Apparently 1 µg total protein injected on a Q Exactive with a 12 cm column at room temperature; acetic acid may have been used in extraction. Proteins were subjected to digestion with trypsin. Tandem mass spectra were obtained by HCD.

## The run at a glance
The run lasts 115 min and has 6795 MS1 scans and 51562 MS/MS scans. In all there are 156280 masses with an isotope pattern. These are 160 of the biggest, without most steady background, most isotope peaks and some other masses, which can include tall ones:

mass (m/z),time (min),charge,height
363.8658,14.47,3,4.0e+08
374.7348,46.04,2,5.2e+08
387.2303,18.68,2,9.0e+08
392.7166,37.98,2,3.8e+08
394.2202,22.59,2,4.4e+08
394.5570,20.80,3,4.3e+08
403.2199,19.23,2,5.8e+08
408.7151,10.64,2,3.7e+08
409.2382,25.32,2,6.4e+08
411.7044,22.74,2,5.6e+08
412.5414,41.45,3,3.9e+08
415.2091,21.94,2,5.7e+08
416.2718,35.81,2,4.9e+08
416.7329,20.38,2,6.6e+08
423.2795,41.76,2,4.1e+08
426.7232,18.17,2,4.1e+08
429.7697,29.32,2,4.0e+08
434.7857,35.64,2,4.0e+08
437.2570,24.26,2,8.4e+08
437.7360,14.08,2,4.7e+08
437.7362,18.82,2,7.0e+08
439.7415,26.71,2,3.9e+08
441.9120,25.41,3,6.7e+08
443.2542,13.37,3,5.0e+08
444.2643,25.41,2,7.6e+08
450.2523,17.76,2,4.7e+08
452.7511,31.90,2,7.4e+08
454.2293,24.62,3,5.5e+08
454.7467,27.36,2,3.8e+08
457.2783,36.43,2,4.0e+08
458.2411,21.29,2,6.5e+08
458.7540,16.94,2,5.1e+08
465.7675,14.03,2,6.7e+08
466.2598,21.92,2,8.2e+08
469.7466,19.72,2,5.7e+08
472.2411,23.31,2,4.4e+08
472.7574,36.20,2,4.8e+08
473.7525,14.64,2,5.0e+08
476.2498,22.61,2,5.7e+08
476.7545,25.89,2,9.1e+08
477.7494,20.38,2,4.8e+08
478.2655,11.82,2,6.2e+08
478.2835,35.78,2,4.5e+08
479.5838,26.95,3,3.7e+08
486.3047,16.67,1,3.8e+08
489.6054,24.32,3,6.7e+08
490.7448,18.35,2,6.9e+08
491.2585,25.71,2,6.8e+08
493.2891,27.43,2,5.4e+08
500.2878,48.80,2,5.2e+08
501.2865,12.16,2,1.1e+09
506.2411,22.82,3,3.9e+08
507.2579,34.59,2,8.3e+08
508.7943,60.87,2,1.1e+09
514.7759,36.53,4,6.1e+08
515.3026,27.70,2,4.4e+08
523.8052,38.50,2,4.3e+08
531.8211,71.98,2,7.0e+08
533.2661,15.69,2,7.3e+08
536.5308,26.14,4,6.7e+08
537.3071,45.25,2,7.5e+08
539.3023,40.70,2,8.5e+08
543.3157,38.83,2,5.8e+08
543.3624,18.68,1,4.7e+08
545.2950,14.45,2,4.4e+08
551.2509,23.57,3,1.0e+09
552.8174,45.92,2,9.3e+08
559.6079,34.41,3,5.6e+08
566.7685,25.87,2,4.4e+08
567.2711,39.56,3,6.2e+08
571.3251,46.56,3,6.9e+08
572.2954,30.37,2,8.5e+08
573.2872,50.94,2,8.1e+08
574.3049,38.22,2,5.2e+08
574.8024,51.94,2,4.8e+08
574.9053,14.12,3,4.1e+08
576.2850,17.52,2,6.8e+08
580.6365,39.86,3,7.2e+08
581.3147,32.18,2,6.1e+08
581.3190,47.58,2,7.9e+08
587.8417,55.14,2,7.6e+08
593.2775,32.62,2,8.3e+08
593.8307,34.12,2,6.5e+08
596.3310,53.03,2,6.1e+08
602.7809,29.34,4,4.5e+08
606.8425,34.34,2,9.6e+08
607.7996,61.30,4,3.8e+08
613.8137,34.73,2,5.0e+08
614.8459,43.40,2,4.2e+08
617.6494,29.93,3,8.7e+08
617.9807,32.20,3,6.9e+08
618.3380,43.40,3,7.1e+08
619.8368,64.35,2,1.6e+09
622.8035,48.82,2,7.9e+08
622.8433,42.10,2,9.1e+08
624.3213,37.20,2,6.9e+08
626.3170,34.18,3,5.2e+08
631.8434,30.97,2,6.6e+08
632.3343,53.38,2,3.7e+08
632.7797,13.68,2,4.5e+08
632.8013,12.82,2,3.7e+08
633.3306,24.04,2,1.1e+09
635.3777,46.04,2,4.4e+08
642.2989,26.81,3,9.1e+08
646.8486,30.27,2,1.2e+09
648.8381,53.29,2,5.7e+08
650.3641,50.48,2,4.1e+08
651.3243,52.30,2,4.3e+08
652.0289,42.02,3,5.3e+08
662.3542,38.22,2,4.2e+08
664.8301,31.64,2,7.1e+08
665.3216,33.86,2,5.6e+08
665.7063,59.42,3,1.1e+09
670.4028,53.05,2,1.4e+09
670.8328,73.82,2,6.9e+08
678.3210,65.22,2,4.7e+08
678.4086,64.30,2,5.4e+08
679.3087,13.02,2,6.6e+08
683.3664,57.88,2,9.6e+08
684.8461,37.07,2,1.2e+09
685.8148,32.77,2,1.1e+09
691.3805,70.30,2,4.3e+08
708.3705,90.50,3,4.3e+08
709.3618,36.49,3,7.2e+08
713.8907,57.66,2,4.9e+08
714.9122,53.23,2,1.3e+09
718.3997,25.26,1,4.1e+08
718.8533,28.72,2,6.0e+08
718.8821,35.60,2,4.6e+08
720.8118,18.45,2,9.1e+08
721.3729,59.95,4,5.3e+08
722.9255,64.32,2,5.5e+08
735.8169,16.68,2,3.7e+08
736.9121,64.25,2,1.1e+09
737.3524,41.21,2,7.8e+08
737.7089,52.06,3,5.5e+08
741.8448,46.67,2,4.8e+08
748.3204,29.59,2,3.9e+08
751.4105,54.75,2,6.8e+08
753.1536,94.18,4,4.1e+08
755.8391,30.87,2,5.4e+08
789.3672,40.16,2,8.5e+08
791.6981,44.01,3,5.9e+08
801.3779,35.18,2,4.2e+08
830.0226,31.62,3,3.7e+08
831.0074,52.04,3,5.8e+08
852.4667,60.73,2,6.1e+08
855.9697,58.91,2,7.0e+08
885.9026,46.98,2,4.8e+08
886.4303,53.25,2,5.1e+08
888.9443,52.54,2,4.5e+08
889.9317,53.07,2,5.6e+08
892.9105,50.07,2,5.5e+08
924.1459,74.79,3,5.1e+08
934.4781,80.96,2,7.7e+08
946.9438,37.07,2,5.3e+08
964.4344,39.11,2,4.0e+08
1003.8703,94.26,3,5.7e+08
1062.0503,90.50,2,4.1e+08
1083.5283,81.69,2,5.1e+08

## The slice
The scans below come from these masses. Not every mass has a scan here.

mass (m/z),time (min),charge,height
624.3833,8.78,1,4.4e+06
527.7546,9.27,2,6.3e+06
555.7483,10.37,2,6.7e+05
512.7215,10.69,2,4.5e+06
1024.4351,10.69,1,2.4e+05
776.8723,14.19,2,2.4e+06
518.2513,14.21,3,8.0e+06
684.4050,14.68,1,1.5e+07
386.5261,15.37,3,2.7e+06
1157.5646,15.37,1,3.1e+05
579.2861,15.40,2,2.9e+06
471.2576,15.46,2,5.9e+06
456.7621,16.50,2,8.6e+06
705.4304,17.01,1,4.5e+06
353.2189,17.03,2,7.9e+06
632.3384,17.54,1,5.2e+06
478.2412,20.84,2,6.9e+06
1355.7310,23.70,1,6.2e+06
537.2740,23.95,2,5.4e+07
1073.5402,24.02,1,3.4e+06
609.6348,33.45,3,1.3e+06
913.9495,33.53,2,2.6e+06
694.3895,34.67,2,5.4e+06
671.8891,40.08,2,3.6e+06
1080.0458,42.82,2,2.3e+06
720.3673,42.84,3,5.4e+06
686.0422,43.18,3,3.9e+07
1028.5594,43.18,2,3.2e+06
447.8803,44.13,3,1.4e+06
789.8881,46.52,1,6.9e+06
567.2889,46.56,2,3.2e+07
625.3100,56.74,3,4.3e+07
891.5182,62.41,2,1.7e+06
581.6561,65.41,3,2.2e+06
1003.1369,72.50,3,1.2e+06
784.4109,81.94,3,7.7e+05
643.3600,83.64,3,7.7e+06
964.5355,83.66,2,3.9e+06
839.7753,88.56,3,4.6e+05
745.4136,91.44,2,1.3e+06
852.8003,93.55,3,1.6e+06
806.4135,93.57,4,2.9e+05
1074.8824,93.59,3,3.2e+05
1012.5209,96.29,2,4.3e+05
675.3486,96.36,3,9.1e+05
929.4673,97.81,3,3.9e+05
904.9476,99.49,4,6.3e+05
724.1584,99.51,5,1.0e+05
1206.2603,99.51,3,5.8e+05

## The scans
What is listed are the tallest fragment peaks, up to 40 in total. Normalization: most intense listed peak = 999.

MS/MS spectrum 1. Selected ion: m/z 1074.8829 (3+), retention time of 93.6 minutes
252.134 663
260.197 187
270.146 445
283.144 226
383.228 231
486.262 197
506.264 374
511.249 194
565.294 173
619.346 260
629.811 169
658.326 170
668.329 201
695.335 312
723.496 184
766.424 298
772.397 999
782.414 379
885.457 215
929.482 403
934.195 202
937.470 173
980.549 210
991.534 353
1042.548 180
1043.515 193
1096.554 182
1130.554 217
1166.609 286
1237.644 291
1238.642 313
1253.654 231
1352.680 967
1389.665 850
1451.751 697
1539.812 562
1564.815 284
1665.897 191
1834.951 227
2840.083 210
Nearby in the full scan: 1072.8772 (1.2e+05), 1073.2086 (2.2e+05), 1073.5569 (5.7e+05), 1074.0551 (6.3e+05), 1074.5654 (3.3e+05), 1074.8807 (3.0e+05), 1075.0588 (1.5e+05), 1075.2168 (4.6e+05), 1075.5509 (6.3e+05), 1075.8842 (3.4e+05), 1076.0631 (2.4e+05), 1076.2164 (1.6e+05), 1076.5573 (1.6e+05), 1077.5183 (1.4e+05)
Peptide call: KPNSQNIFGGSQMPATIVDAADTLFIMDLK
Confidence in the match: 99%
What each peak is: 252.134: int PAT-H2O; 260.197: y2; 270.146: int PAT; 383.228: int PATI; 506.264: y4; 619.346: y5; 629.811: b12++; 668.329: y12-NH3++; 695.335: b13++; 766.424: y6; 782.414: b7; 929.482: b8; 980.549: y8; 1043.515: b10; 1130.554: b11; 1166.609: y10; 1237.644: y11; 1238.642: y11 iso1; 1352.680: y12; 1389.665: b13; 1451.751: y13; 1564.815: y14; 1665.897: y15

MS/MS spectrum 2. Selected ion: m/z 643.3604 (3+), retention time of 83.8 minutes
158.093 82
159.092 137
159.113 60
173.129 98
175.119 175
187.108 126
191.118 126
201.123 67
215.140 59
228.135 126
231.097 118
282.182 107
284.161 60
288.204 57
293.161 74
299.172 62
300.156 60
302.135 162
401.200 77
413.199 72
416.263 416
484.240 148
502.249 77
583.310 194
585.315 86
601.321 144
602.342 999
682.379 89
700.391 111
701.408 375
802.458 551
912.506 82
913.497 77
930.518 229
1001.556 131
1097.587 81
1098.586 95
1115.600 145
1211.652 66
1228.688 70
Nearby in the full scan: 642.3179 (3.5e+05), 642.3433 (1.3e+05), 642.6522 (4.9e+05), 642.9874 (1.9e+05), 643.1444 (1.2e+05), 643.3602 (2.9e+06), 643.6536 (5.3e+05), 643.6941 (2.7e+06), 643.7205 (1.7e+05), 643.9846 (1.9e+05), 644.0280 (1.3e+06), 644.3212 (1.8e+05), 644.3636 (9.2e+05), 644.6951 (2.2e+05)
Peptide call: VSLTEAVINAQTVWGALR
Confidence in the match: 99%
What each peak is: 158.093: y1-NH3; 159.092: imm. W; 159.113: a2; 173.129: int SL-CO; 175.119: y1; 187.108: b2; 201.123: int SL; 215.140: int LT; 228.135: int IN; 231.097: int TE; 282.182: b3-H2O; 288.204: y2; 293.161: y5-NH3++; 299.172: int INA; 300.156: int EAV; 302.135: int TEA; 416.263: y4; 583.310: b6-H2O; 585.315: y5-NH3; 601.321: b6; 602.342: y5; 682.379: b7-H2O; 700.391: b7; 701.408: y6; 802.458: y7; 912.506: y8-H2O; 913.497: y8-NH3; 930.518: y8; 1001.556: y9; 1097.587: y10-H2O; 1098.586: y10-H2O iso1; 1115.600: y10; 1211.652: y11-NH3; 1228.688: y11

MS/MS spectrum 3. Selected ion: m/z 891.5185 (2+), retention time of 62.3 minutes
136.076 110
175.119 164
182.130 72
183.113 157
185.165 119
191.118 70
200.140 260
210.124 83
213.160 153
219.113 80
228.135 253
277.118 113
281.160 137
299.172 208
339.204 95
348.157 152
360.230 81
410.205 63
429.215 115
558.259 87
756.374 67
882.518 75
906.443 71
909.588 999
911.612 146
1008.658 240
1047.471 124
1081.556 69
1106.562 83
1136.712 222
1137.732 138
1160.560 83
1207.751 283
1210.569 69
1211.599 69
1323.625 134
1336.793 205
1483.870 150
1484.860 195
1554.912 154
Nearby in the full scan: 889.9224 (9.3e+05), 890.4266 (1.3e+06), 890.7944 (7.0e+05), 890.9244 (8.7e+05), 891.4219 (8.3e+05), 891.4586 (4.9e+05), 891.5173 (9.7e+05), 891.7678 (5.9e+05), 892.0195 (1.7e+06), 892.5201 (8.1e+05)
Peptide call: QVAFEAQVPLQVVVVR
Confidence in the match: 99%
What each peak is: 175.119: y1; 191.118: int AF-CO; 200.140: a2; 210.124: b2-H2O; 219.113: int AF; 228.135: b2; 277.118: int FE; 281.160: b3-H2O; 299.172: b3; 339.204: int PLQ; 348.157: int AFE; 429.215: b4-NH3; 558.259: b5-NH3; 756.374: b7-H2O; 882.518: parent-H2O++; 909.588: y8; 1008.658: y9; 1136.712: y10; 1207.751: y11; 1336.793: y12; 1483.870: y13; 1554.912: y14

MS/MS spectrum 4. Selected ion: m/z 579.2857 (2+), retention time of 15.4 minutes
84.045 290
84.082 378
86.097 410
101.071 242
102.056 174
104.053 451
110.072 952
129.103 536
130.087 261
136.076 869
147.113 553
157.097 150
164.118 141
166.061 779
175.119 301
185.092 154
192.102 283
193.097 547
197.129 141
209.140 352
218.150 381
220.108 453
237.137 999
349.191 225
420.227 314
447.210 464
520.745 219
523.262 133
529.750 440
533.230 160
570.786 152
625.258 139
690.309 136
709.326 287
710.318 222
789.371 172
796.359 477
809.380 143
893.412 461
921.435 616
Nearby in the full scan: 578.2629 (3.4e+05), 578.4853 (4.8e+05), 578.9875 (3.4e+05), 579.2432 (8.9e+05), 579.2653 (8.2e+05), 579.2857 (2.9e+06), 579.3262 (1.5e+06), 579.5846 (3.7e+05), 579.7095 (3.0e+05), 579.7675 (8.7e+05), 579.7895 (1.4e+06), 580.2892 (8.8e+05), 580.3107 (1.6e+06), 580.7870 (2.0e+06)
Peptide call: VHSDDAIAMAK
Confidence in the match: 99%
What each peak is: 84.082: imm. K-NH3; 86.097: imm. L/I; 104.053: imm. M; 110.072: imm. H; 129.103: y1-H2O; 130.087: y1-NH3; 147.113: y1; 209.140: a2; 218.150: y2; 237.137: b2; 349.191: y3; 420.227: y4; 520.745: y10-H2O++; 529.750: y10++; 625.258: b6; 809.380: b8; 921.435: y9

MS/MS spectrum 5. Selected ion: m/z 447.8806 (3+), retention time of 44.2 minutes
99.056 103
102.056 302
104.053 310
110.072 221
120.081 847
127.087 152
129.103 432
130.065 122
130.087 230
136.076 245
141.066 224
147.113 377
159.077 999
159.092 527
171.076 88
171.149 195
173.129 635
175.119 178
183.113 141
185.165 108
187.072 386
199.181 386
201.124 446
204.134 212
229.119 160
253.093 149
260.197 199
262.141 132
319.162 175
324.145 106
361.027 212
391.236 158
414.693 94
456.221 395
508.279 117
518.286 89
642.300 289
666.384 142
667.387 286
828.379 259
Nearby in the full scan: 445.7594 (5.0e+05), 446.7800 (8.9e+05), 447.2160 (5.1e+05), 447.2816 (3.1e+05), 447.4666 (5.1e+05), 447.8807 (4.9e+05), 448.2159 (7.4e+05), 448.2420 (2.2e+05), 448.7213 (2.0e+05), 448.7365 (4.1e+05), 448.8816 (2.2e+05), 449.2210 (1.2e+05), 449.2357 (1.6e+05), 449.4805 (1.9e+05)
Peptide call: DAEVVWWHDGK
Confidence in the match: 99%
What each peak is: 102.056: imm. E; 110.072: imm. H; 129.103: y1-H2O; 130.087: y1-NH3; 147.113: y1; 159.077: a2; 159.092: imm. W; 187.072: b2; 204.134: y2; 319.162: y3; 414.693: y6++; 456.221: y4; 642.300: y5; 828.379: y6

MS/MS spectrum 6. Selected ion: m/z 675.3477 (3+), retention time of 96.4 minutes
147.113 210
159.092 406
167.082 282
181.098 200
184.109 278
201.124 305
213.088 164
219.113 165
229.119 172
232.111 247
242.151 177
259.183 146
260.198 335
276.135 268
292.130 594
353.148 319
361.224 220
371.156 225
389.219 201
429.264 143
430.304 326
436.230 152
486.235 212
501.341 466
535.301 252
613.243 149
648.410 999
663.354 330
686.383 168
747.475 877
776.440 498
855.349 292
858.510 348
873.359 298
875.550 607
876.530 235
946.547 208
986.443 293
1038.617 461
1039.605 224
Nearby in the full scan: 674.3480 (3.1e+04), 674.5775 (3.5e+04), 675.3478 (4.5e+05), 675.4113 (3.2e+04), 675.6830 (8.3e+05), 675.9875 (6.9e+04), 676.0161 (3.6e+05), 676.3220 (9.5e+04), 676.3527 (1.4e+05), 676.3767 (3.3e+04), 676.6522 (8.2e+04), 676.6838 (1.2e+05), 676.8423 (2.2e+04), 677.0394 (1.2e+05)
Peptide call: QMPDGTWGLYQVFAGLIK
Confidence in the match: 99%
What each peak is: 147.113: y1; 159.092: imm. W; 213.088: int PD; 219.113: int FA; 232.111: a2; 242.151: int AGL; 260.198: y2; 276.135: int FAG; 292.130: int YQ; 371.156: int PDGT; 389.219: int FAGL; 430.304: y4; 501.341: y5; 648.410: y6; 747.475: y7; 855.349: b8-H2O; 858.510: y8-NH3; 873.359: b8; 986.443: b9

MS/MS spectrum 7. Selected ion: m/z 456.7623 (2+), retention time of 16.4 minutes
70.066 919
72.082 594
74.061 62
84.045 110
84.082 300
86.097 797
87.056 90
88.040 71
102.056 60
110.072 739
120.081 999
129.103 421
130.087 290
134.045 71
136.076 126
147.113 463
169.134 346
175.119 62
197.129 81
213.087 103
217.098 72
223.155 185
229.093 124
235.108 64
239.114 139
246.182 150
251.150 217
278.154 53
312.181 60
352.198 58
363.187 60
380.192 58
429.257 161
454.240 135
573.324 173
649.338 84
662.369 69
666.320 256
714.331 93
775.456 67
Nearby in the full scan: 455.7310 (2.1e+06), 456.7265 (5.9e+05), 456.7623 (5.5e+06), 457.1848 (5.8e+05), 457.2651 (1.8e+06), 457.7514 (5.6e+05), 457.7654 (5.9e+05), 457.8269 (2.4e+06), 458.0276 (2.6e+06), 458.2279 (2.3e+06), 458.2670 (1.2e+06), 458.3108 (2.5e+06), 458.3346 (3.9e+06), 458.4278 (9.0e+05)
Peptide call: HLELSSVK
Confidence in the match: 99%
What each peak is: 72.082: imm. V; 84.045: imm. E-H2O; 84.082: imm. K-NH3; 86.097: imm. L/I; 102.056: imm. E; 110.072: imm. H; 129.103: y1-H2O; 130.087: y1-NH3; 147.113: y1; 223.155: a2; 246.182: y2; 251.150: b2; 352.198: a3; 380.192: b3; 649.338: b6-H2O; 662.369: y6; 775.456: y7

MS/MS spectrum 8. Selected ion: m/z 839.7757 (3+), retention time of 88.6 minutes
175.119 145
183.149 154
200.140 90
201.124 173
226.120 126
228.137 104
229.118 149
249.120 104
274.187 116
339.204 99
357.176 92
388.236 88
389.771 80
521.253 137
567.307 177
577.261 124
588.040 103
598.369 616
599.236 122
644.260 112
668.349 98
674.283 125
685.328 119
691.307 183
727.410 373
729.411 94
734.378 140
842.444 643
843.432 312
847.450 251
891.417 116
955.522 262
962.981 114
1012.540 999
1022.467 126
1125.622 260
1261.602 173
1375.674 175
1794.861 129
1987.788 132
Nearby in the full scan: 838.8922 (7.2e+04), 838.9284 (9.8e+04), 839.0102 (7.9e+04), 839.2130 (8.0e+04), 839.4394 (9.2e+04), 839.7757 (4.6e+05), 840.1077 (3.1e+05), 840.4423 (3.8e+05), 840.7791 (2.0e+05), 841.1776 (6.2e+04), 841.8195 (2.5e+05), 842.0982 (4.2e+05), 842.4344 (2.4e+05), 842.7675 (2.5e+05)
Peptide call: YGNELNPSFVGTLLGLDEPLNVR
Confidence in the match: 99%
What each peak is: 175.119: y1; 201.124: int LD-CO; 229.118: int LD; 274.187: y2; 357.176: int NEL; 388.236: y3; 577.261: b5; 598.369: y5; 674.283: b6-NH3; 691.307: b6; 727.410: y6; 842.444: y7; 955.522: y8; 1012.540: y9; 1022.467: b9; 1125.622: y10; 1261.602: b12-H2O; 1375.674: b13-NH3

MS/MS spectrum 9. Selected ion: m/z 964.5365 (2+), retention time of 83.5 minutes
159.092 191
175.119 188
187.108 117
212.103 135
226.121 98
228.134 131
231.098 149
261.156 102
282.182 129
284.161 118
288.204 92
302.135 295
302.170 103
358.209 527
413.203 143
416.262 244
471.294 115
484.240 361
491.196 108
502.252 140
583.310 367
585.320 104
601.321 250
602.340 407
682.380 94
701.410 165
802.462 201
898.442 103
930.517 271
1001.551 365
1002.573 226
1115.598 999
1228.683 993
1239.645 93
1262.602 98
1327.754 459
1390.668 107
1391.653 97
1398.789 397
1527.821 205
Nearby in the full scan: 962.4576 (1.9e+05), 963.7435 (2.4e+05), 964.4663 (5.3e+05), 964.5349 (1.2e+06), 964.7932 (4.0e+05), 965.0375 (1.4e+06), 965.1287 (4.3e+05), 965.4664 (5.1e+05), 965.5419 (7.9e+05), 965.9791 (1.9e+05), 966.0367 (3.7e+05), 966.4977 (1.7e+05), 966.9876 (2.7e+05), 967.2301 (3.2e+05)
The same neutral mass as scan 2, at another charge and at about the same time. The peaks in common include scan 2's y4, y5, y6, y7, y8, y9, y10 and y11.
Peptide call: VSLTEAVINAQTVWGALR
Confidence in the match: 99%
What each peak is: 159.092: imm. W; 175.119: y1; 187.108: b2; 228.134: int IN; 231.098: int TE; 282.182: b3-H2O; 284.161: int SLT-H2O; 288.204: y2; 302.135: int TEA; 302.170: int SLT; 416.262: y4; 583.310: b6-H2O; 585.320: y5-NH3; 601.321: b6; 602.340: y5; 682.380: b7-H2O; 701.410: y6; 802.462: y7; 930.517: y8; 1001.551: y9; 1115.598: y10; 1228.683: y11; 1327.754: y12; 1398.789: y13; 1527.821: y14

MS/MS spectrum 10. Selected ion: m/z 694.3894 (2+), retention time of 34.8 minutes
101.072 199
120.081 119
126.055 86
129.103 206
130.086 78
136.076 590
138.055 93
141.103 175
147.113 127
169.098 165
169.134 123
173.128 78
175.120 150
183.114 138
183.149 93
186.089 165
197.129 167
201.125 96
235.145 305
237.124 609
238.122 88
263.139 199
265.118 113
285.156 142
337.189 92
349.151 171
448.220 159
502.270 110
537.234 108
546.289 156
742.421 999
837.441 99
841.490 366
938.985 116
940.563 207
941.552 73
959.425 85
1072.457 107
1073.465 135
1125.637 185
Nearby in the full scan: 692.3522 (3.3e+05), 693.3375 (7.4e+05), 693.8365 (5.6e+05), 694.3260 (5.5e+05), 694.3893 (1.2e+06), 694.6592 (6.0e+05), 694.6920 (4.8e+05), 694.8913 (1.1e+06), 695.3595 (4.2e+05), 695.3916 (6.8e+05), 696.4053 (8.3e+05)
Peptide call: VYGQVVPSAVVNR
Confidence in the match: 90%
What each peak is: 101.072: imm. Q; 136.076: imm. Y; 169.134: int VP-CO; 175.120: y1; 186.089: int GQ; 197.129: int VP; 235.145: a2; 263.139: b2; 285.156: int GQV; 349.151: int YGQ; 448.220: b4; 742.421: y7; 841.490: y8; 940.563: y9; 1125.637: y11

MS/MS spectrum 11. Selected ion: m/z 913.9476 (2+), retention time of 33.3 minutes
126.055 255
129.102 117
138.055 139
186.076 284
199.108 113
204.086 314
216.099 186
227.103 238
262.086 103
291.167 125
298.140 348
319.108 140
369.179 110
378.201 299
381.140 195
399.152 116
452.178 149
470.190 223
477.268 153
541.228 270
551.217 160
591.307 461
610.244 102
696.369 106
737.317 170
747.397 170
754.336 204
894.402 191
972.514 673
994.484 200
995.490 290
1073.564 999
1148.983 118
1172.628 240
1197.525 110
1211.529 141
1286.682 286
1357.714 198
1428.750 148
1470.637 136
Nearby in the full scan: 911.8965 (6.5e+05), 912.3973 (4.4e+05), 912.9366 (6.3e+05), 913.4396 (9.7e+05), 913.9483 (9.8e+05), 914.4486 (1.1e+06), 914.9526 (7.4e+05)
Peptide call: N[+0.9840]GPEAANVTGPAGVNVSGSK
Confidence in the match: 98%
What each peak is: 129.102: y1-H2O; 199.108: int PE-CO; 227.103: int PE; 291.167: y3; 298.140: int PEA; 369.179: int PEAA; 378.201: y4; 381.140: b4-H2O; 399.152: b4; 452.178: b5-H2O; 470.190: b5; 477.268: y5; 541.228: b6; 591.307: y6; 737.317: b8-NH3; 747.397: y8; 754.336: b8; 894.402: b10-H2O; 972.514: y11; 1073.564: y12; 1172.628: y13; 1286.682: y14; 1357.714: y15; 1428.750: y16

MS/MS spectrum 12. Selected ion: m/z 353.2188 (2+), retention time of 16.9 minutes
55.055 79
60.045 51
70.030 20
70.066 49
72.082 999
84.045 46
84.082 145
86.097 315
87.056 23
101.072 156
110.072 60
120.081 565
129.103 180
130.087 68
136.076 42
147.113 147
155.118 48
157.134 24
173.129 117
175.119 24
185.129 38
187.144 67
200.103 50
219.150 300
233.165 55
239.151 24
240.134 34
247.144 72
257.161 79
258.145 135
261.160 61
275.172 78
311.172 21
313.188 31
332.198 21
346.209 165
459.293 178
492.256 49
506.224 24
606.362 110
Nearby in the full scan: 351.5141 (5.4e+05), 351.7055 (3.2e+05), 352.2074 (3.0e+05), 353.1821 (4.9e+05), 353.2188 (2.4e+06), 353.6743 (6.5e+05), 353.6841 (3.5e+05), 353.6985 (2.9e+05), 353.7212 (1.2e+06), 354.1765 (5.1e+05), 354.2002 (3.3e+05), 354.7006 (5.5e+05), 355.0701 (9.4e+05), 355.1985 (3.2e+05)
Peptide call: VFVAAAK
Confidence in the match: 90%
What each peak is: 72.082: imm. V; 84.082: imm. K-NH3; 120.081: imm. F; 129.103: y1-H2O; 130.087: y1-NH3; 147.113: y1; 219.150: a2; 247.144: b2; 313.188: int VAAA; 346.209: b3; 459.293: y5; 606.362: y6

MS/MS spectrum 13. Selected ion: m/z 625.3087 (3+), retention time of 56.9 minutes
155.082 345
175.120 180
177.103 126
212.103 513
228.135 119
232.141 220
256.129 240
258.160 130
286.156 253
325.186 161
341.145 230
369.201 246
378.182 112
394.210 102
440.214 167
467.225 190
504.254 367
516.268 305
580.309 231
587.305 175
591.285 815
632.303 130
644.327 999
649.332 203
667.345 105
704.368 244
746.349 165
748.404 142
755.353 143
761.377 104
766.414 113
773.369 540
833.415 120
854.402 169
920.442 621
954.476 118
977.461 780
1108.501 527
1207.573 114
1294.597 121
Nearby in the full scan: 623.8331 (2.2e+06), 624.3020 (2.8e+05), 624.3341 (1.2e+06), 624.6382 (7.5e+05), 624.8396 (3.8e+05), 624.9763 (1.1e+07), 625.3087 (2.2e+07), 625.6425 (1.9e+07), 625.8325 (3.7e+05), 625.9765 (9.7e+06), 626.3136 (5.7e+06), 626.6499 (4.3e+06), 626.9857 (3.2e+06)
Peptide call: PGTPNLSVMGFEGAFHGR
Confidence in the match: 99%
What each peak is: 155.082: b2; 175.120: y1; 212.103: int PN; 228.135: a3; 232.141: y2; 256.129: b3; 325.186: int PNL; 369.201: y3; 378.182: y7-H2O++; 467.225: b5; 516.268: y4; 580.309: b6; 587.305: y5; 644.327: y6; 649.332: b7-H2O; 667.345: b7; 748.404: b8-H2O; 755.353: y7-H2O; 766.414: b8; 773.369: y7; 920.442: y8; 954.476: b10; 977.461: y9; 1108.501: y10; 1207.573: y11; 1294.597: y12

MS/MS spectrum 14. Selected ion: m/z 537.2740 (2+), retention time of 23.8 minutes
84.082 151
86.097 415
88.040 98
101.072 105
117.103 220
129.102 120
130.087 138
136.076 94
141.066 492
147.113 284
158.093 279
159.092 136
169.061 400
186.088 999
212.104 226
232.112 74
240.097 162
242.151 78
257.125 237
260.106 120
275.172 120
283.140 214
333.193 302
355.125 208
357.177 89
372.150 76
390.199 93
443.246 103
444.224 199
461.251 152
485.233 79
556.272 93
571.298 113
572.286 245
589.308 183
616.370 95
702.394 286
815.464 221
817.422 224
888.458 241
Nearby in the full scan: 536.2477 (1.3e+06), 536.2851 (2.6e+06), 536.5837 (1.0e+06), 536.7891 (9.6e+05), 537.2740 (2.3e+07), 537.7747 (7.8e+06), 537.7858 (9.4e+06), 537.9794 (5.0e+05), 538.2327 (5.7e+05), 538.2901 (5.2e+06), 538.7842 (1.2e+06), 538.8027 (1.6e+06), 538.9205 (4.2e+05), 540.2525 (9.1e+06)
Peptide call: ANADIQQWK
Confidence in the match: 99%
What each peak is: 84.082: imm. K-NH3; 86.097: imm. L/I; 88.040: imm. D; 101.072: imm. Q; 129.102: y1-H2O; 130.087: y1-NH3; 147.113: y1; 158.093: a2; 159.092: imm. W; 169.061: b2-NH3; 186.088: b2; 240.097: b3-NH3; 242.151: int IQ; 257.125: b3; 333.193: y2; 355.125: b4-NH3; 357.177: int DIQ; 372.150: b4; 444.224: y3-NH3; 461.251: y3; 485.233: b5; 571.298: y4-H2O; 572.286: y4-NH3; 589.308: y4; 702.394: y5; 817.422: y6; 888.458: y7
Probable second peptide in the scan: VC[+57.0215]AQLIDGAK (2+), giving 260.106: b2; 275.172: y3; 390.199: y4; 616.370: y6; 815.464: y8

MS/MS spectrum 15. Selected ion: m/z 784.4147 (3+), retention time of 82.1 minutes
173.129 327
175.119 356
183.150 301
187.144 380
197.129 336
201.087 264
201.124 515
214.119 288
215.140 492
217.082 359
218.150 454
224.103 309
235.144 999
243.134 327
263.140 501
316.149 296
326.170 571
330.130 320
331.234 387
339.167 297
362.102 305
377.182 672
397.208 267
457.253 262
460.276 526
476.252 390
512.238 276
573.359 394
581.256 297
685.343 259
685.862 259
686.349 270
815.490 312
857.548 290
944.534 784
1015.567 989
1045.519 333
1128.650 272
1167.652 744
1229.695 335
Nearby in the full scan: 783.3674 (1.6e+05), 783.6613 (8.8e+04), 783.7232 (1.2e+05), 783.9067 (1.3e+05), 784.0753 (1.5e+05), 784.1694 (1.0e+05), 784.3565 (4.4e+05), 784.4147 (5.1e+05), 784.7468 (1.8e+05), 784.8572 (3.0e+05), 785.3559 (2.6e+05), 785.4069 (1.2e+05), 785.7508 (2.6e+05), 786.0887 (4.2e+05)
Peptide call: YVNVEGTTQETLAEEIIEIAK selected as M+1
Confidence in the match: 90%
What each peak is: 187.144: int TL-CO; 197.129: int TL-H2O; 201.087: int AE; 201.124: y2-NH3; 214.119: int VN; 215.140: int TL; 218.150: y2; 235.144: a2; 243.134: int EI; 263.140: b2; 330.130: int AEE; 331.234: y3; 377.182: b3; 460.276: y4; 476.252: b4; 573.359: y5; 815.490: y7; 944.534: y8; 1015.567: y9; 1128.650: y10; 1229.695: y11

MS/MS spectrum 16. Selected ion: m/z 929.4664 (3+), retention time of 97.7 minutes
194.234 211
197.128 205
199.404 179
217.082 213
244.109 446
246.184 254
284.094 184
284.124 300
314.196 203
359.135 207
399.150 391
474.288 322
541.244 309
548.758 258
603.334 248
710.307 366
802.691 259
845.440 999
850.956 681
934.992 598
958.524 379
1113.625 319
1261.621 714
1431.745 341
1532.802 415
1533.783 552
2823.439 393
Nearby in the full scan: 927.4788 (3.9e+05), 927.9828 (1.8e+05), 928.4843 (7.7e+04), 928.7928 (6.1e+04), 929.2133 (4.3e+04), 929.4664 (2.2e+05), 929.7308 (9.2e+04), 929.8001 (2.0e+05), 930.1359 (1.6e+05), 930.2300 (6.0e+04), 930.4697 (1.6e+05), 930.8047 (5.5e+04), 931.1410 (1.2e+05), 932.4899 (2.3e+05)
Peptide call: GWDTVEENPLLTGLSDTINGAEDLVK
Confidence in the match: 90%
What each peak is: 217.082: int DT; 244.109: b2; 246.184: y2; 359.135: b3; 474.288: y4; 541.244: b5-H2O; 603.334: y5; 845.440: y8; 958.524: y9; 1261.621: y12; 1431.745: y14; 1532.802: y15

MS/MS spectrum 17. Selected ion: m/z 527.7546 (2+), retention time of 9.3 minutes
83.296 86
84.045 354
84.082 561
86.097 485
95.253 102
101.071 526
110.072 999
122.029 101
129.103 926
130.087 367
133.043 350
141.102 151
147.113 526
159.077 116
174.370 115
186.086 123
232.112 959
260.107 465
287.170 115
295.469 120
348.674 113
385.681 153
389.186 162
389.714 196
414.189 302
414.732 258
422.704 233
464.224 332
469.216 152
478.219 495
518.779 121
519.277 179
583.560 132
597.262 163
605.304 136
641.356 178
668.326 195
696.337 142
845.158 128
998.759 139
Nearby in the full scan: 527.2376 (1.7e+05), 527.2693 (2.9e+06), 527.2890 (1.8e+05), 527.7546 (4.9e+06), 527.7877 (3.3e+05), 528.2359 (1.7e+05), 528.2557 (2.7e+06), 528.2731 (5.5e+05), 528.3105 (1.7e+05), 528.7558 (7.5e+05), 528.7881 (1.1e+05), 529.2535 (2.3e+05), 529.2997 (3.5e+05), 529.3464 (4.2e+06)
Peptide call: unknown

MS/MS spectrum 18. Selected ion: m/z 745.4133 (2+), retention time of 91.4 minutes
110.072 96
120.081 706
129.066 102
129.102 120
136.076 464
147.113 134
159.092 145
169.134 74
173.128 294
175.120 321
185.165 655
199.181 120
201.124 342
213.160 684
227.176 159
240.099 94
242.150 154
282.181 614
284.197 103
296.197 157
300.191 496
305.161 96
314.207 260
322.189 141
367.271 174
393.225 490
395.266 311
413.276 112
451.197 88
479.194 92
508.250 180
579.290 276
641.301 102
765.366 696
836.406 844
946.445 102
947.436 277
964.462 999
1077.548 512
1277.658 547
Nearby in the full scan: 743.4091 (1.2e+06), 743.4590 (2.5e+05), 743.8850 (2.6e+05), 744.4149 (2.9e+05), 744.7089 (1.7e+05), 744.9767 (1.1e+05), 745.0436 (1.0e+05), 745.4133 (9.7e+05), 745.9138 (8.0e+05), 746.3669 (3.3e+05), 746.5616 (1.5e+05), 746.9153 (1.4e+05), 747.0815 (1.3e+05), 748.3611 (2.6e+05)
Peptide call: VLSLIQAWADAFR
Confidence in the match: 99%
What each peak is: 120.081: imm. F; 159.092: imm. W; 173.128: int LS-CO; 175.120: y1; 185.165: a2; 199.181: int LI-CO; 201.124: int LS; 213.160: b2; 227.176: int LI; 242.150: int IQ; 282.181: b3-H2O; 296.197: int LSL-H2O; 300.191: b3; 305.161: y2-NH3; 314.207: int LSL; 322.189: y2; 393.225: y3; 395.266: b4-H2O; 413.276: b4; 508.250: y4; 579.290: y5; 765.366: y6; 836.406: y7; 946.445: y8-H2O; 947.436: y8-NH3; 964.462: y8; 1077.548: y9; 1277.658: y11

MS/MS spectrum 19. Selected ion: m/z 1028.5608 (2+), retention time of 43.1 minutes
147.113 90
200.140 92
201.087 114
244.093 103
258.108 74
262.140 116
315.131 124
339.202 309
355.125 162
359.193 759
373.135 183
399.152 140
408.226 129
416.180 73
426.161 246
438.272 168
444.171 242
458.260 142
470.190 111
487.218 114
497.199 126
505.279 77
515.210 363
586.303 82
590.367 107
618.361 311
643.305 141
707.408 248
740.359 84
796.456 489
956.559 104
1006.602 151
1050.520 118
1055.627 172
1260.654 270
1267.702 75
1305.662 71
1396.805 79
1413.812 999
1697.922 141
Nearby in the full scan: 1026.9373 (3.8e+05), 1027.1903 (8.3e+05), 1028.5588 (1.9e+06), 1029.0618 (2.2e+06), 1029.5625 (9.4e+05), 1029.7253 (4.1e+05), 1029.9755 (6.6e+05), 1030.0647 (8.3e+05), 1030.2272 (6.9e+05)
Peptide call: AEGDAAKPPVNPIPLQVPDK
Confidence in the match: 99%
What each peak is: 147.113: y1; 200.140: int AK; 201.087: b2; 244.093: int GDA; 258.108: b3; 262.140: y2; 315.131: int GDAA; 339.202: int PLQ; 355.125: b4-H2O; 359.193: y3; 373.135: b4; 408.226: int PPVN; 416.180: a5; 426.161: b5-H2O; 438.272: int PLQV; 444.171: b5; 458.260: y4; 487.218: a6; 497.199: b6-H2O; 505.279: int PPVNP; 515.210: b6; 618.361: int PPVNPI; 643.305: b7; 707.408: y13++; 740.359: b8; 796.456: y7; 1006.602: y9; 1050.520: b11; 1260.654: b13; 1413.812: y13; 1697.922: b17

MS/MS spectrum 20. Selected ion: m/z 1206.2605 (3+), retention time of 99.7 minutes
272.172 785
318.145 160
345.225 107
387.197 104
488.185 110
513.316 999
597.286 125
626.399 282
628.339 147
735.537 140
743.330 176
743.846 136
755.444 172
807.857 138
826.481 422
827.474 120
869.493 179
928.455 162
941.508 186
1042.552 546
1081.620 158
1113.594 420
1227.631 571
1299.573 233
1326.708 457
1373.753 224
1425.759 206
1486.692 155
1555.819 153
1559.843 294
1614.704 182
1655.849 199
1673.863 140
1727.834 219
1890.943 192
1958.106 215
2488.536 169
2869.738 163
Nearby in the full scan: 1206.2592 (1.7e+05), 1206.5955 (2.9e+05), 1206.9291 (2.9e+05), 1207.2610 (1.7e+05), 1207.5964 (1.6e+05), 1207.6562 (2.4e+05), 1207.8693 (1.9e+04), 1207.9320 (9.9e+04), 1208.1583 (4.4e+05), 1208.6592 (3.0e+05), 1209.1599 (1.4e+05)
Peptide call: LVDPSGDMLNEQWEIYATEVVNATDAELPAAVR
Confidence in the match: 90%
What each peak is: 345.225: y3; 488.185: int PSGDM; 513.316: y5; 626.399: y6; 755.444: y7; 826.481: y8; 928.455: b9; 941.508: y9; 1042.552: y10; 1113.594: y11; 1227.631: y12; 1299.573: b12; 1326.708: y13; 1425.759: y14; 1614.704: b14; 1655.849: y16

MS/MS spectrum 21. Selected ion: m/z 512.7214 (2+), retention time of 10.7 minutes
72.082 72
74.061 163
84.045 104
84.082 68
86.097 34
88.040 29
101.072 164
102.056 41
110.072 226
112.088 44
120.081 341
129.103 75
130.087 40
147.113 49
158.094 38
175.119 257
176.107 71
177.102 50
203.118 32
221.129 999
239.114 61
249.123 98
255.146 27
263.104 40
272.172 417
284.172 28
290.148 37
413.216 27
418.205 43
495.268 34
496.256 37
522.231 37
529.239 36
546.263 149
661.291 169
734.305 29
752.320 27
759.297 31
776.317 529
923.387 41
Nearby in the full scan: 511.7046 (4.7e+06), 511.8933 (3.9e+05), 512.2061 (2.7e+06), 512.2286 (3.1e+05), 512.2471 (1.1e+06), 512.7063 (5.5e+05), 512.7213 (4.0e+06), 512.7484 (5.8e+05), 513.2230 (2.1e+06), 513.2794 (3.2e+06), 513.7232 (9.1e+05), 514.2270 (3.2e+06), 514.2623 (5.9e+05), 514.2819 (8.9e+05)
Peptide call: TFDDQQDR
Confidence in the match: 99%
What each peak is: 74.061: a1; 84.045: imm. Q-NH3; 88.040: imm. D; 101.072: imm. Q; 112.088: imm. R-NH3; 120.081: imm. F; 158.094: y1-NH3; 175.119: y1; 221.129: a2; 249.123: b2; 263.104: int FD; 290.148: y2; 418.205: y3; 529.239: y4-NH3; 546.263: y4; 661.291: y5; 759.297: y6-NH3; 776.317: y6; 923.387: y7

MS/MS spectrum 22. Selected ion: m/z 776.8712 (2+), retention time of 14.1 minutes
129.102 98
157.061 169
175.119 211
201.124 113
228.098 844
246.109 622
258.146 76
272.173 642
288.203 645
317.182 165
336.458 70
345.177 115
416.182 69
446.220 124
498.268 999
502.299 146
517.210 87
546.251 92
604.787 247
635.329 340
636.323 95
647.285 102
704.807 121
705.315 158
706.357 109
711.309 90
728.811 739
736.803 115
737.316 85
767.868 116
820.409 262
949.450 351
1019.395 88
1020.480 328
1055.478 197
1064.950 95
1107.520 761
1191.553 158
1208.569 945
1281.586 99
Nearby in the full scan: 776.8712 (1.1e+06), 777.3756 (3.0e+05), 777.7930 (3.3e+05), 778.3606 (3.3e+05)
Peptide call: SSAVTSAENAHPEPR
Confidence in the match: 99%
What each peak is: 157.061: b2-H2O; 175.119: y1; 201.124: int VT; 228.098: b3-H2O; 246.109: b3; 258.146: int SAV; 272.173: y2; 317.182: a4; 345.177: b4; 498.268: y4; 604.787: y11++; 635.329: y5; 706.357: y6; 767.868: parent-H2O++; 820.409: y7; 949.450: y8; 1020.480: y9; 1055.478: b11; 1107.520: y10; 1208.569: y11

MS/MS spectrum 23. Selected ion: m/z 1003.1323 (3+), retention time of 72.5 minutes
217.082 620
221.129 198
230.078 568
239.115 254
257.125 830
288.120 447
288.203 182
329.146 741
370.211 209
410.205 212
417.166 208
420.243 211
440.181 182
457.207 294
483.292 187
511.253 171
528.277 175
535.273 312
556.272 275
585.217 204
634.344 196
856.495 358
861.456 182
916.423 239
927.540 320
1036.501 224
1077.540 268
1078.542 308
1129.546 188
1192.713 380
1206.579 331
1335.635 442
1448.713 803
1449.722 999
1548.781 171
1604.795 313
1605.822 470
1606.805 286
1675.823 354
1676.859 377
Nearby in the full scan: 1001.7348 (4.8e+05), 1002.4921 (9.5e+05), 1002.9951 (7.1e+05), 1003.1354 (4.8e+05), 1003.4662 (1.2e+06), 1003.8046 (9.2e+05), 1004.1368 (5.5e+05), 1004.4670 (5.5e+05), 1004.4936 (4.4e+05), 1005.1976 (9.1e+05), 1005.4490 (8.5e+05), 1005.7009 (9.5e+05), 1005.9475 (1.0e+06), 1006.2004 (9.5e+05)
Peptide call: TDAEGEFSVYGEEDETHAIAPYLLITH
Confidence in the match: 90%
What each peak is: 217.082: b2; 239.115: y2-H2O; 257.125: y2; 288.120: b3; 370.211: y3; 417.166: b4; 483.292: y4; 585.217: b6-H2O; 856.495: y7; 927.540: y8; 1036.501: y18++; 1129.546: y20++

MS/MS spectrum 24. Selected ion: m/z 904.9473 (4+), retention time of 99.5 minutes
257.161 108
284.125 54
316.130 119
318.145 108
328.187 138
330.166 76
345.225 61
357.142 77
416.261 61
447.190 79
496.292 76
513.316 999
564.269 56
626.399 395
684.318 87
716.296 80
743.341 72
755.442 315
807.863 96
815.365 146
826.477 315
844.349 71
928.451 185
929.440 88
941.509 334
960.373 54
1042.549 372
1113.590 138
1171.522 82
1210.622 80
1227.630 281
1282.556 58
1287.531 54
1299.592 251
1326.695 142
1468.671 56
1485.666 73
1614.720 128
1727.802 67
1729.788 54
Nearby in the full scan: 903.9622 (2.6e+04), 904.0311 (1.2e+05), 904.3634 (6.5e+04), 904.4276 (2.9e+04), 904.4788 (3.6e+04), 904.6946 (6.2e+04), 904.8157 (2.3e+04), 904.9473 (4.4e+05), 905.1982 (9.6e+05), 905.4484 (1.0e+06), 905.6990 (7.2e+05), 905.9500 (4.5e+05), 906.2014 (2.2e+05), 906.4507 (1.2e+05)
Same neutral mass as scan 20, in a different charge state and at about the same time. Shared peaks include scan 20's y6, y7, y8, y9, y10, y11, y12 and y13.
Peptide call: LVDPSGDMLNEQWEIYATEVVNATDAELPAAVR
Confidence in the match: 99%
What each peak is: 257.161: y5++; 316.130: int WE; 328.187: b3; 330.166: int TEV; 345.225: y3; 357.142: int DPSG; 416.261: y4; 496.292: y5-NH3; 513.316: y5; 626.399: y6; 684.318: b7; 755.442: y7; 815.365: b8; 826.477: y8; 928.451: b9; 941.509: y9; 1042.549: y10; 1113.590: y11; 1171.522: b11; 1210.622: y12-NH3; 1227.630: y12; 1282.556: b12-NH3; 1299.592: b12; 1326.695: y13; 1485.666: b13; 1614.720: b14; 1727.802: b15

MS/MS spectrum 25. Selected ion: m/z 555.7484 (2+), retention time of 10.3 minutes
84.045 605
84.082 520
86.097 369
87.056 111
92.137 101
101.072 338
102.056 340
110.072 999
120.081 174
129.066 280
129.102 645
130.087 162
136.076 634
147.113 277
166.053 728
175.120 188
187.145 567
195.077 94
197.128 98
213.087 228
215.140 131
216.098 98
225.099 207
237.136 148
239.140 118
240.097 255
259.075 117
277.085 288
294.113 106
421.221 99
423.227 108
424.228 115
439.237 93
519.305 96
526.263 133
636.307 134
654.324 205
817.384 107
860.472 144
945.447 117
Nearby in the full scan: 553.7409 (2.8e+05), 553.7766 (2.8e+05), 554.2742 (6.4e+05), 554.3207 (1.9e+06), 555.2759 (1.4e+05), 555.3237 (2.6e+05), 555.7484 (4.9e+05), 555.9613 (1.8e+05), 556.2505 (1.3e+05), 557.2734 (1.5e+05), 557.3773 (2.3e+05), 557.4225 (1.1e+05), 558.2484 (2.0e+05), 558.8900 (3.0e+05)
Peptide call: TISHSQYQM[+15.9949]
Confidence in the match: 99%
What each peak is: 84.045: imm. Q-NH3; 86.097: imm. L/I; 101.072: imm. Q; 102.056: y1-CH4SO; 110.072: imm. H; 136.076: imm. Y; 166.053: y1; 187.145: a2; 197.128: b2-H2O; 215.140: b2; 216.098: int SQ; 225.099: int SH; 277.085: y2-NH3; 294.113: y2; 421.221: b4-H2O; 439.237: b4; 526.263: b5; 636.307: b6-H2O; 654.324: b6; 817.384: b7; 945.447: b8

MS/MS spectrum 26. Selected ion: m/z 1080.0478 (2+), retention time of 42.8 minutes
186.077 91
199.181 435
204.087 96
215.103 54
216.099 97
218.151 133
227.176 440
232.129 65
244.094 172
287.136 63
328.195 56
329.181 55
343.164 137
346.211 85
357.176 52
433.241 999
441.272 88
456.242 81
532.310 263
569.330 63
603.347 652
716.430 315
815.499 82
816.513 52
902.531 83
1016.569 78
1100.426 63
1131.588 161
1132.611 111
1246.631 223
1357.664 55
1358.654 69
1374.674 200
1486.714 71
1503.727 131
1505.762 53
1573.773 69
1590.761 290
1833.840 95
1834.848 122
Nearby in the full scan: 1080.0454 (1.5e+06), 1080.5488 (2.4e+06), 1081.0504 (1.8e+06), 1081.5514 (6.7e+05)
Peptide call: LIVDQSEQDDNSVIAVSQAK
Confidence in the match: 99%
What each peak is: 199.181: a2; 215.103: int VD; 216.099: int QS; 218.151: y2; 227.176: b2; 244.094: int DQ; 287.136: int SQA; 329.181: y3-NH3; 343.164: int VDQ; 346.211: y3; 433.241: y4; 441.272: b4; 456.242: int IVDQ; 532.310: y5; 569.330: b5; 603.347: y6; 716.430: y7; 815.499: y8; 902.531: y9; 1016.569: y10; 1246.631: y12; 1357.664: y13-NH3; 1486.714: y14-NH3; 1503.727: y14; 1590.761: y15; 1833.840: y17; 1834.848: y17 iso1

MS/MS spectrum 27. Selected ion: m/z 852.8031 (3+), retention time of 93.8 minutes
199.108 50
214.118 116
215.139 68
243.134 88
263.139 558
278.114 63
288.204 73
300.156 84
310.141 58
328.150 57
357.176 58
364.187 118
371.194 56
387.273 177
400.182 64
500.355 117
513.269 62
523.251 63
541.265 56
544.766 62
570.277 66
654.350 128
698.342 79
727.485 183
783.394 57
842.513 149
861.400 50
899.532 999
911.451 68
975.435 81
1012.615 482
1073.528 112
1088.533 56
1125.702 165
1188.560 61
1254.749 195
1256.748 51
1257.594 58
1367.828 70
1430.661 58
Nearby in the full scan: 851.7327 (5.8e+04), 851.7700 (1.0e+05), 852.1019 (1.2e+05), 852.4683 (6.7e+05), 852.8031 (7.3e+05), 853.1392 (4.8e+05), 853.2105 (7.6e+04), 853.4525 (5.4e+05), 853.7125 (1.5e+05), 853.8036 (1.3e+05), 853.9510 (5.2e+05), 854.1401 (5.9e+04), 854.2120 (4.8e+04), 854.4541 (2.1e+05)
Peptide call: none found

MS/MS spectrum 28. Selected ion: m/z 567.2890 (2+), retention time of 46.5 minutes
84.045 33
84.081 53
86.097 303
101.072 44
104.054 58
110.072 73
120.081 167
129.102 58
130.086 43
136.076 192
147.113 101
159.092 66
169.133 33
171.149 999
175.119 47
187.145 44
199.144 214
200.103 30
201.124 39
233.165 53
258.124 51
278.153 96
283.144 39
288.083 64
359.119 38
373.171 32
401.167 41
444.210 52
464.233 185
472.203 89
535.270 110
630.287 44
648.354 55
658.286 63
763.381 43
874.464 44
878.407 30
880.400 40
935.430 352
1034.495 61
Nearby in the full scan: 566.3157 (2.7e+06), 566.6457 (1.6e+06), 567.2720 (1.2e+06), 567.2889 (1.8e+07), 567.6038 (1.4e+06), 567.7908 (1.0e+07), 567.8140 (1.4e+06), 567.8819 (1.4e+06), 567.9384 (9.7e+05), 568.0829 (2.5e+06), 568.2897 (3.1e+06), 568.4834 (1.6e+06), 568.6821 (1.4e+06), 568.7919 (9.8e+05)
Peptide call: VVGDDIAWMK
Confidence in the match: 99%
What each peak is: 84.081: imm. K-NH3; 86.097: imm. L/I; 104.054: imm. M; 129.102: y1-H2O; 130.086: y1-NH3; 147.113: y1; 159.092: imm. W; 171.149: a2; 199.144: b2; 258.124: int AW; 278.153: y2; 288.083: int GDD; 401.167: int GDDI; 464.233: y3; 535.270: y4; 648.354: y5; 763.381: y6; 878.407: y7; 935.430: y8; 1034.495: y9

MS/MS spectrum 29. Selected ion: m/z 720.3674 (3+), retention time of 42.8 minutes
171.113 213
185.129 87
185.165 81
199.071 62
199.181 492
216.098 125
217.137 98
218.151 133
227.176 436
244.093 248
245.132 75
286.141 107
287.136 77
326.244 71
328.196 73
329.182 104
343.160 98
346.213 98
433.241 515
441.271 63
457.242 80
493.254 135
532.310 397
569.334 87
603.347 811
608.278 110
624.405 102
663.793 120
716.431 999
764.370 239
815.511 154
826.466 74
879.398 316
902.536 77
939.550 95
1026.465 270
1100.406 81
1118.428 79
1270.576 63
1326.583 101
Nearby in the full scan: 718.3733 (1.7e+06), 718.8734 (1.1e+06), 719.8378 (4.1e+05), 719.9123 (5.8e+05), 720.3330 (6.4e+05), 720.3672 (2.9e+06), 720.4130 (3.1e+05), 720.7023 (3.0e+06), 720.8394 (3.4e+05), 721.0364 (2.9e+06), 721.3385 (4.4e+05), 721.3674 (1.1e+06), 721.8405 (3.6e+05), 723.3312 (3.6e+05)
Same neutral mass as scan 26, in a different charge state and at about the same time. Shared peaks include scan 26's b5, y2, y3, y4, y5, y6, y7 and y9.
Peptide call: LIVDQSEQDDNSVIAVSQAK
Confidence in the match: 99%
What each peak is: 171.113: int AV; 185.129: int IA; 199.181: a2; 216.098: int QS; 218.151: y2; 227.176: b2; 244.093: int DQ; 287.136: int SQA; 326.244: b3; 328.196: y3-H2O; 329.182: y3-NH3; 343.160: int VDQ; 346.213: y3; 433.241: y4; 441.271: b4; 532.310: y5; 569.334: b5; 603.347: y6; 716.431: y7; 902.536: y9; 1326.583: b12-H2O

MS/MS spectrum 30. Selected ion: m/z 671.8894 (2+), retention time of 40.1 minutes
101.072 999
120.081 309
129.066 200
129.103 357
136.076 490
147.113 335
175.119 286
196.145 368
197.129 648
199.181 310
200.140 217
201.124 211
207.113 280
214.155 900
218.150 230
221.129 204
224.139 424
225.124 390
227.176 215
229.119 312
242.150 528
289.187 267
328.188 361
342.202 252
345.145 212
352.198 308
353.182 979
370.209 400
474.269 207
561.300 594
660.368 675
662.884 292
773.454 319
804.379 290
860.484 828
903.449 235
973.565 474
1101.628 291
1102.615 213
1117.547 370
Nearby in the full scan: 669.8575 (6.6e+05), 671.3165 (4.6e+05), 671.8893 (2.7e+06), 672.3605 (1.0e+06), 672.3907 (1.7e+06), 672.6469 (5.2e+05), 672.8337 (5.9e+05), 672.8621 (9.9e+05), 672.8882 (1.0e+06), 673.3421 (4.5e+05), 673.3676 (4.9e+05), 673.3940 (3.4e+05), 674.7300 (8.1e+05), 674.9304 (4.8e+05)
Peptide call: QLQLSIVSGQAAK
Confidence in the match: 99%
What each peak is: 101.072: a1; 129.103: y1-H2O; 147.113: y1; 200.140: y2-H2O; 201.124: y2-NH3; 214.155: a2; 218.150: y2; 224.139: b2-H2O; 225.124: b2-NH3; 242.150: b2; 289.187: y3; 352.198: b3-H2O; 353.182: b3-NH3; 370.209: b3; 474.269: y5; 561.300: y6; 660.368: y7; 662.884: parent-H2O++; 773.454: y8; 860.484: y9; 973.565: y10; 1101.628: y11
Probable second peptide in the scan: ILDVVNMQGAQR (2+), giving 175.119: y1; 227.176: b2; 342.202: b3; 804.379: y7; 903.449: y8; 1117.547: y10

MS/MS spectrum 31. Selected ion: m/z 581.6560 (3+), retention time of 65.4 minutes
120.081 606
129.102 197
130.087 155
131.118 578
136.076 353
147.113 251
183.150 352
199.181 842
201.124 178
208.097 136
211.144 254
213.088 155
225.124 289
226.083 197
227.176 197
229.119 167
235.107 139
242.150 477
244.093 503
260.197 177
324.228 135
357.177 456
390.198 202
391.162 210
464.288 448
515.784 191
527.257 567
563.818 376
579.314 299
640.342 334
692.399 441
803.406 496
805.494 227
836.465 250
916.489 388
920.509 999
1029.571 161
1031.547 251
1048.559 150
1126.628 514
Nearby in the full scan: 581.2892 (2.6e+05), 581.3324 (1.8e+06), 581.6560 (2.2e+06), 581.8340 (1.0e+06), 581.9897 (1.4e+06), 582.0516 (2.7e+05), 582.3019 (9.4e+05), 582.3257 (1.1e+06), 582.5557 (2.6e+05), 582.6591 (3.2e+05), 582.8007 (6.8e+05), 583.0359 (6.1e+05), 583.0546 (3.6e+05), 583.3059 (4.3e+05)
Peptide call: LLQDFPLLYLHNEK
Confidence in the match: 99%
What each peak is: 120.081: imm. F; 129.102: y1-H2O; 130.087: y1-NH3; 136.076: imm. Y; 147.113: y1; 183.150: int PL-CO; 199.181: a2; 211.144: int PL; 227.176: b2; 244.093: int QD; 324.228: int PLL; 390.198: y3; 391.162: int QDF; 527.257: y4; 563.818: y9++; 640.342: y5; 803.406: y6; 916.489: y7; 1029.571: y8; 1126.628: y9
Probable second peptide in the scan: LQDILDGFIK (2+), giving 242.150: b2; 260.197: y2; 357.177: b3; 464.288: y4; 579.314: y5; 692.399: y6; 920.509: y8

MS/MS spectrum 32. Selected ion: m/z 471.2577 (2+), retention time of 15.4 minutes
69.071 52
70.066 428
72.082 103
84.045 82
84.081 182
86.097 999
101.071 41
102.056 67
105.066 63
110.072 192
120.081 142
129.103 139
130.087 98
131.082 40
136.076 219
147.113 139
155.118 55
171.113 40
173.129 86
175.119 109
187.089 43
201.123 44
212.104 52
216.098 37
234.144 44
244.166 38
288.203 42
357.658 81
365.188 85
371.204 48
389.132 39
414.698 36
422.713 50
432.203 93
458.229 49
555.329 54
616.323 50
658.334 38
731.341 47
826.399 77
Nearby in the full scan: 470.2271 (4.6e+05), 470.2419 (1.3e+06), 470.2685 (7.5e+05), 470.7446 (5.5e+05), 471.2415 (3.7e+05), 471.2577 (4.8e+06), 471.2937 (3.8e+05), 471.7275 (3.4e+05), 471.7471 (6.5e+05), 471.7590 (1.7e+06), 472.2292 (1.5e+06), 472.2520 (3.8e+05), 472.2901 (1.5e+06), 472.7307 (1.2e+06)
Peptide call: not identified

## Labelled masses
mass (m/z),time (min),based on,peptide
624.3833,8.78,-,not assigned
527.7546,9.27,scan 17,not assigned
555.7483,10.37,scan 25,TISHSQYQM[+15.9949]
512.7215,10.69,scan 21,TFDDQQDR
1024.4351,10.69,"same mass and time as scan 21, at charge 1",TFDDQQDR
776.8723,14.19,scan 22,SSAVTSAENAHPEPR
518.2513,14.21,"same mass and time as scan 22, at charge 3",SSAVTSAENAHPEPR
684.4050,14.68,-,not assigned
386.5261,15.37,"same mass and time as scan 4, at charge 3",VHSDDAIAMAK
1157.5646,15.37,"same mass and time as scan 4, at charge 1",VHSDDAIAMAK
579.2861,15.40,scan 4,VHSDDAIAMAK
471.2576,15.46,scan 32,not assigned
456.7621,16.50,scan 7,HLELSSVK
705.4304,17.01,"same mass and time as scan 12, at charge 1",VFVAAAK
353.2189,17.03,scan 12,VFVAAAK
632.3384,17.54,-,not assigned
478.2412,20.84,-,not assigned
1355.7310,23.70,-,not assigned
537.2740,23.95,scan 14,ANADIQQWK
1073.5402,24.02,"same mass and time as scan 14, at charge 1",ANADIQQWK
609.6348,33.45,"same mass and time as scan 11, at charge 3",N[+0.9840]GPEAANVTGPAGVNVSGSK
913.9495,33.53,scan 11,N[+0.9840]GPEAANVTGPAGVNVSGSK
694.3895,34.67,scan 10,VYGQVVPSAVVNR
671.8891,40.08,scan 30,QLQLSIVSGQAAK
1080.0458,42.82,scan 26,LIVDQSEQDDNSVIAVSQAK
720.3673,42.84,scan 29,LIVDQSEQDDNSVIAVSQAK
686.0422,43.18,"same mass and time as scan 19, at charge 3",AEGDAAKPPVNPIPLQVPDK
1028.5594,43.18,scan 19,AEGDAAKPPVNPIPLQVPDK
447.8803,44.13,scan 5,DAEVVWWHDGK
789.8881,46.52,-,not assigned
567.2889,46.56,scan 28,VVGDDIAWMK
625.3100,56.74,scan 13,PGTPNLSVMGFEGAFHGR
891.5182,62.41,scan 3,QVAFEAQVPLQVVVVR
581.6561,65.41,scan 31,LLQDFPLLYLHNEK
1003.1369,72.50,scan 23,TDAEGEFSVYGEEDETHAIAPYLLITH
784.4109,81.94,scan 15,YVNVEGTTQETLAEEIIEIAK selected as M+1
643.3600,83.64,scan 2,VSLTEAVINAQTVWGALR
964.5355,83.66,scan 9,VSLTEAVINAQTVWGALR
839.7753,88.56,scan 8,YGNELNPSFVGTLLGLDEPLNVR
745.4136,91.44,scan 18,VLSLIQAWADAFR
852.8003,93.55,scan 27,not assigned
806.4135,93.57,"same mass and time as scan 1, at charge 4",KPNSQNIFGGSQMPATIVDAADTLFIMDLK
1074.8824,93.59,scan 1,KPNSQNIFGGSQMPATIVDAADTLFIMDLK
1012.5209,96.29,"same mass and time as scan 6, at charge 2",QMPDGTWGLYQVFAGLIK
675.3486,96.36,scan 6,QMPDGTWGLYQVFAGLIK
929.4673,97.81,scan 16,GWDTVEENPLLTGLSDTINGAEDLVK
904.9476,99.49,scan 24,LVDPSGDMLNEQWEIYATEVVNATDAELPAAVR
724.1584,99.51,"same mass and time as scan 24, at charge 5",LVDPSGDMLNEQWEIYATEVVNATDAELPAAVR
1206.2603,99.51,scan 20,LVDPSGDMLNEQWEIYATEVVNATDAELPAAVR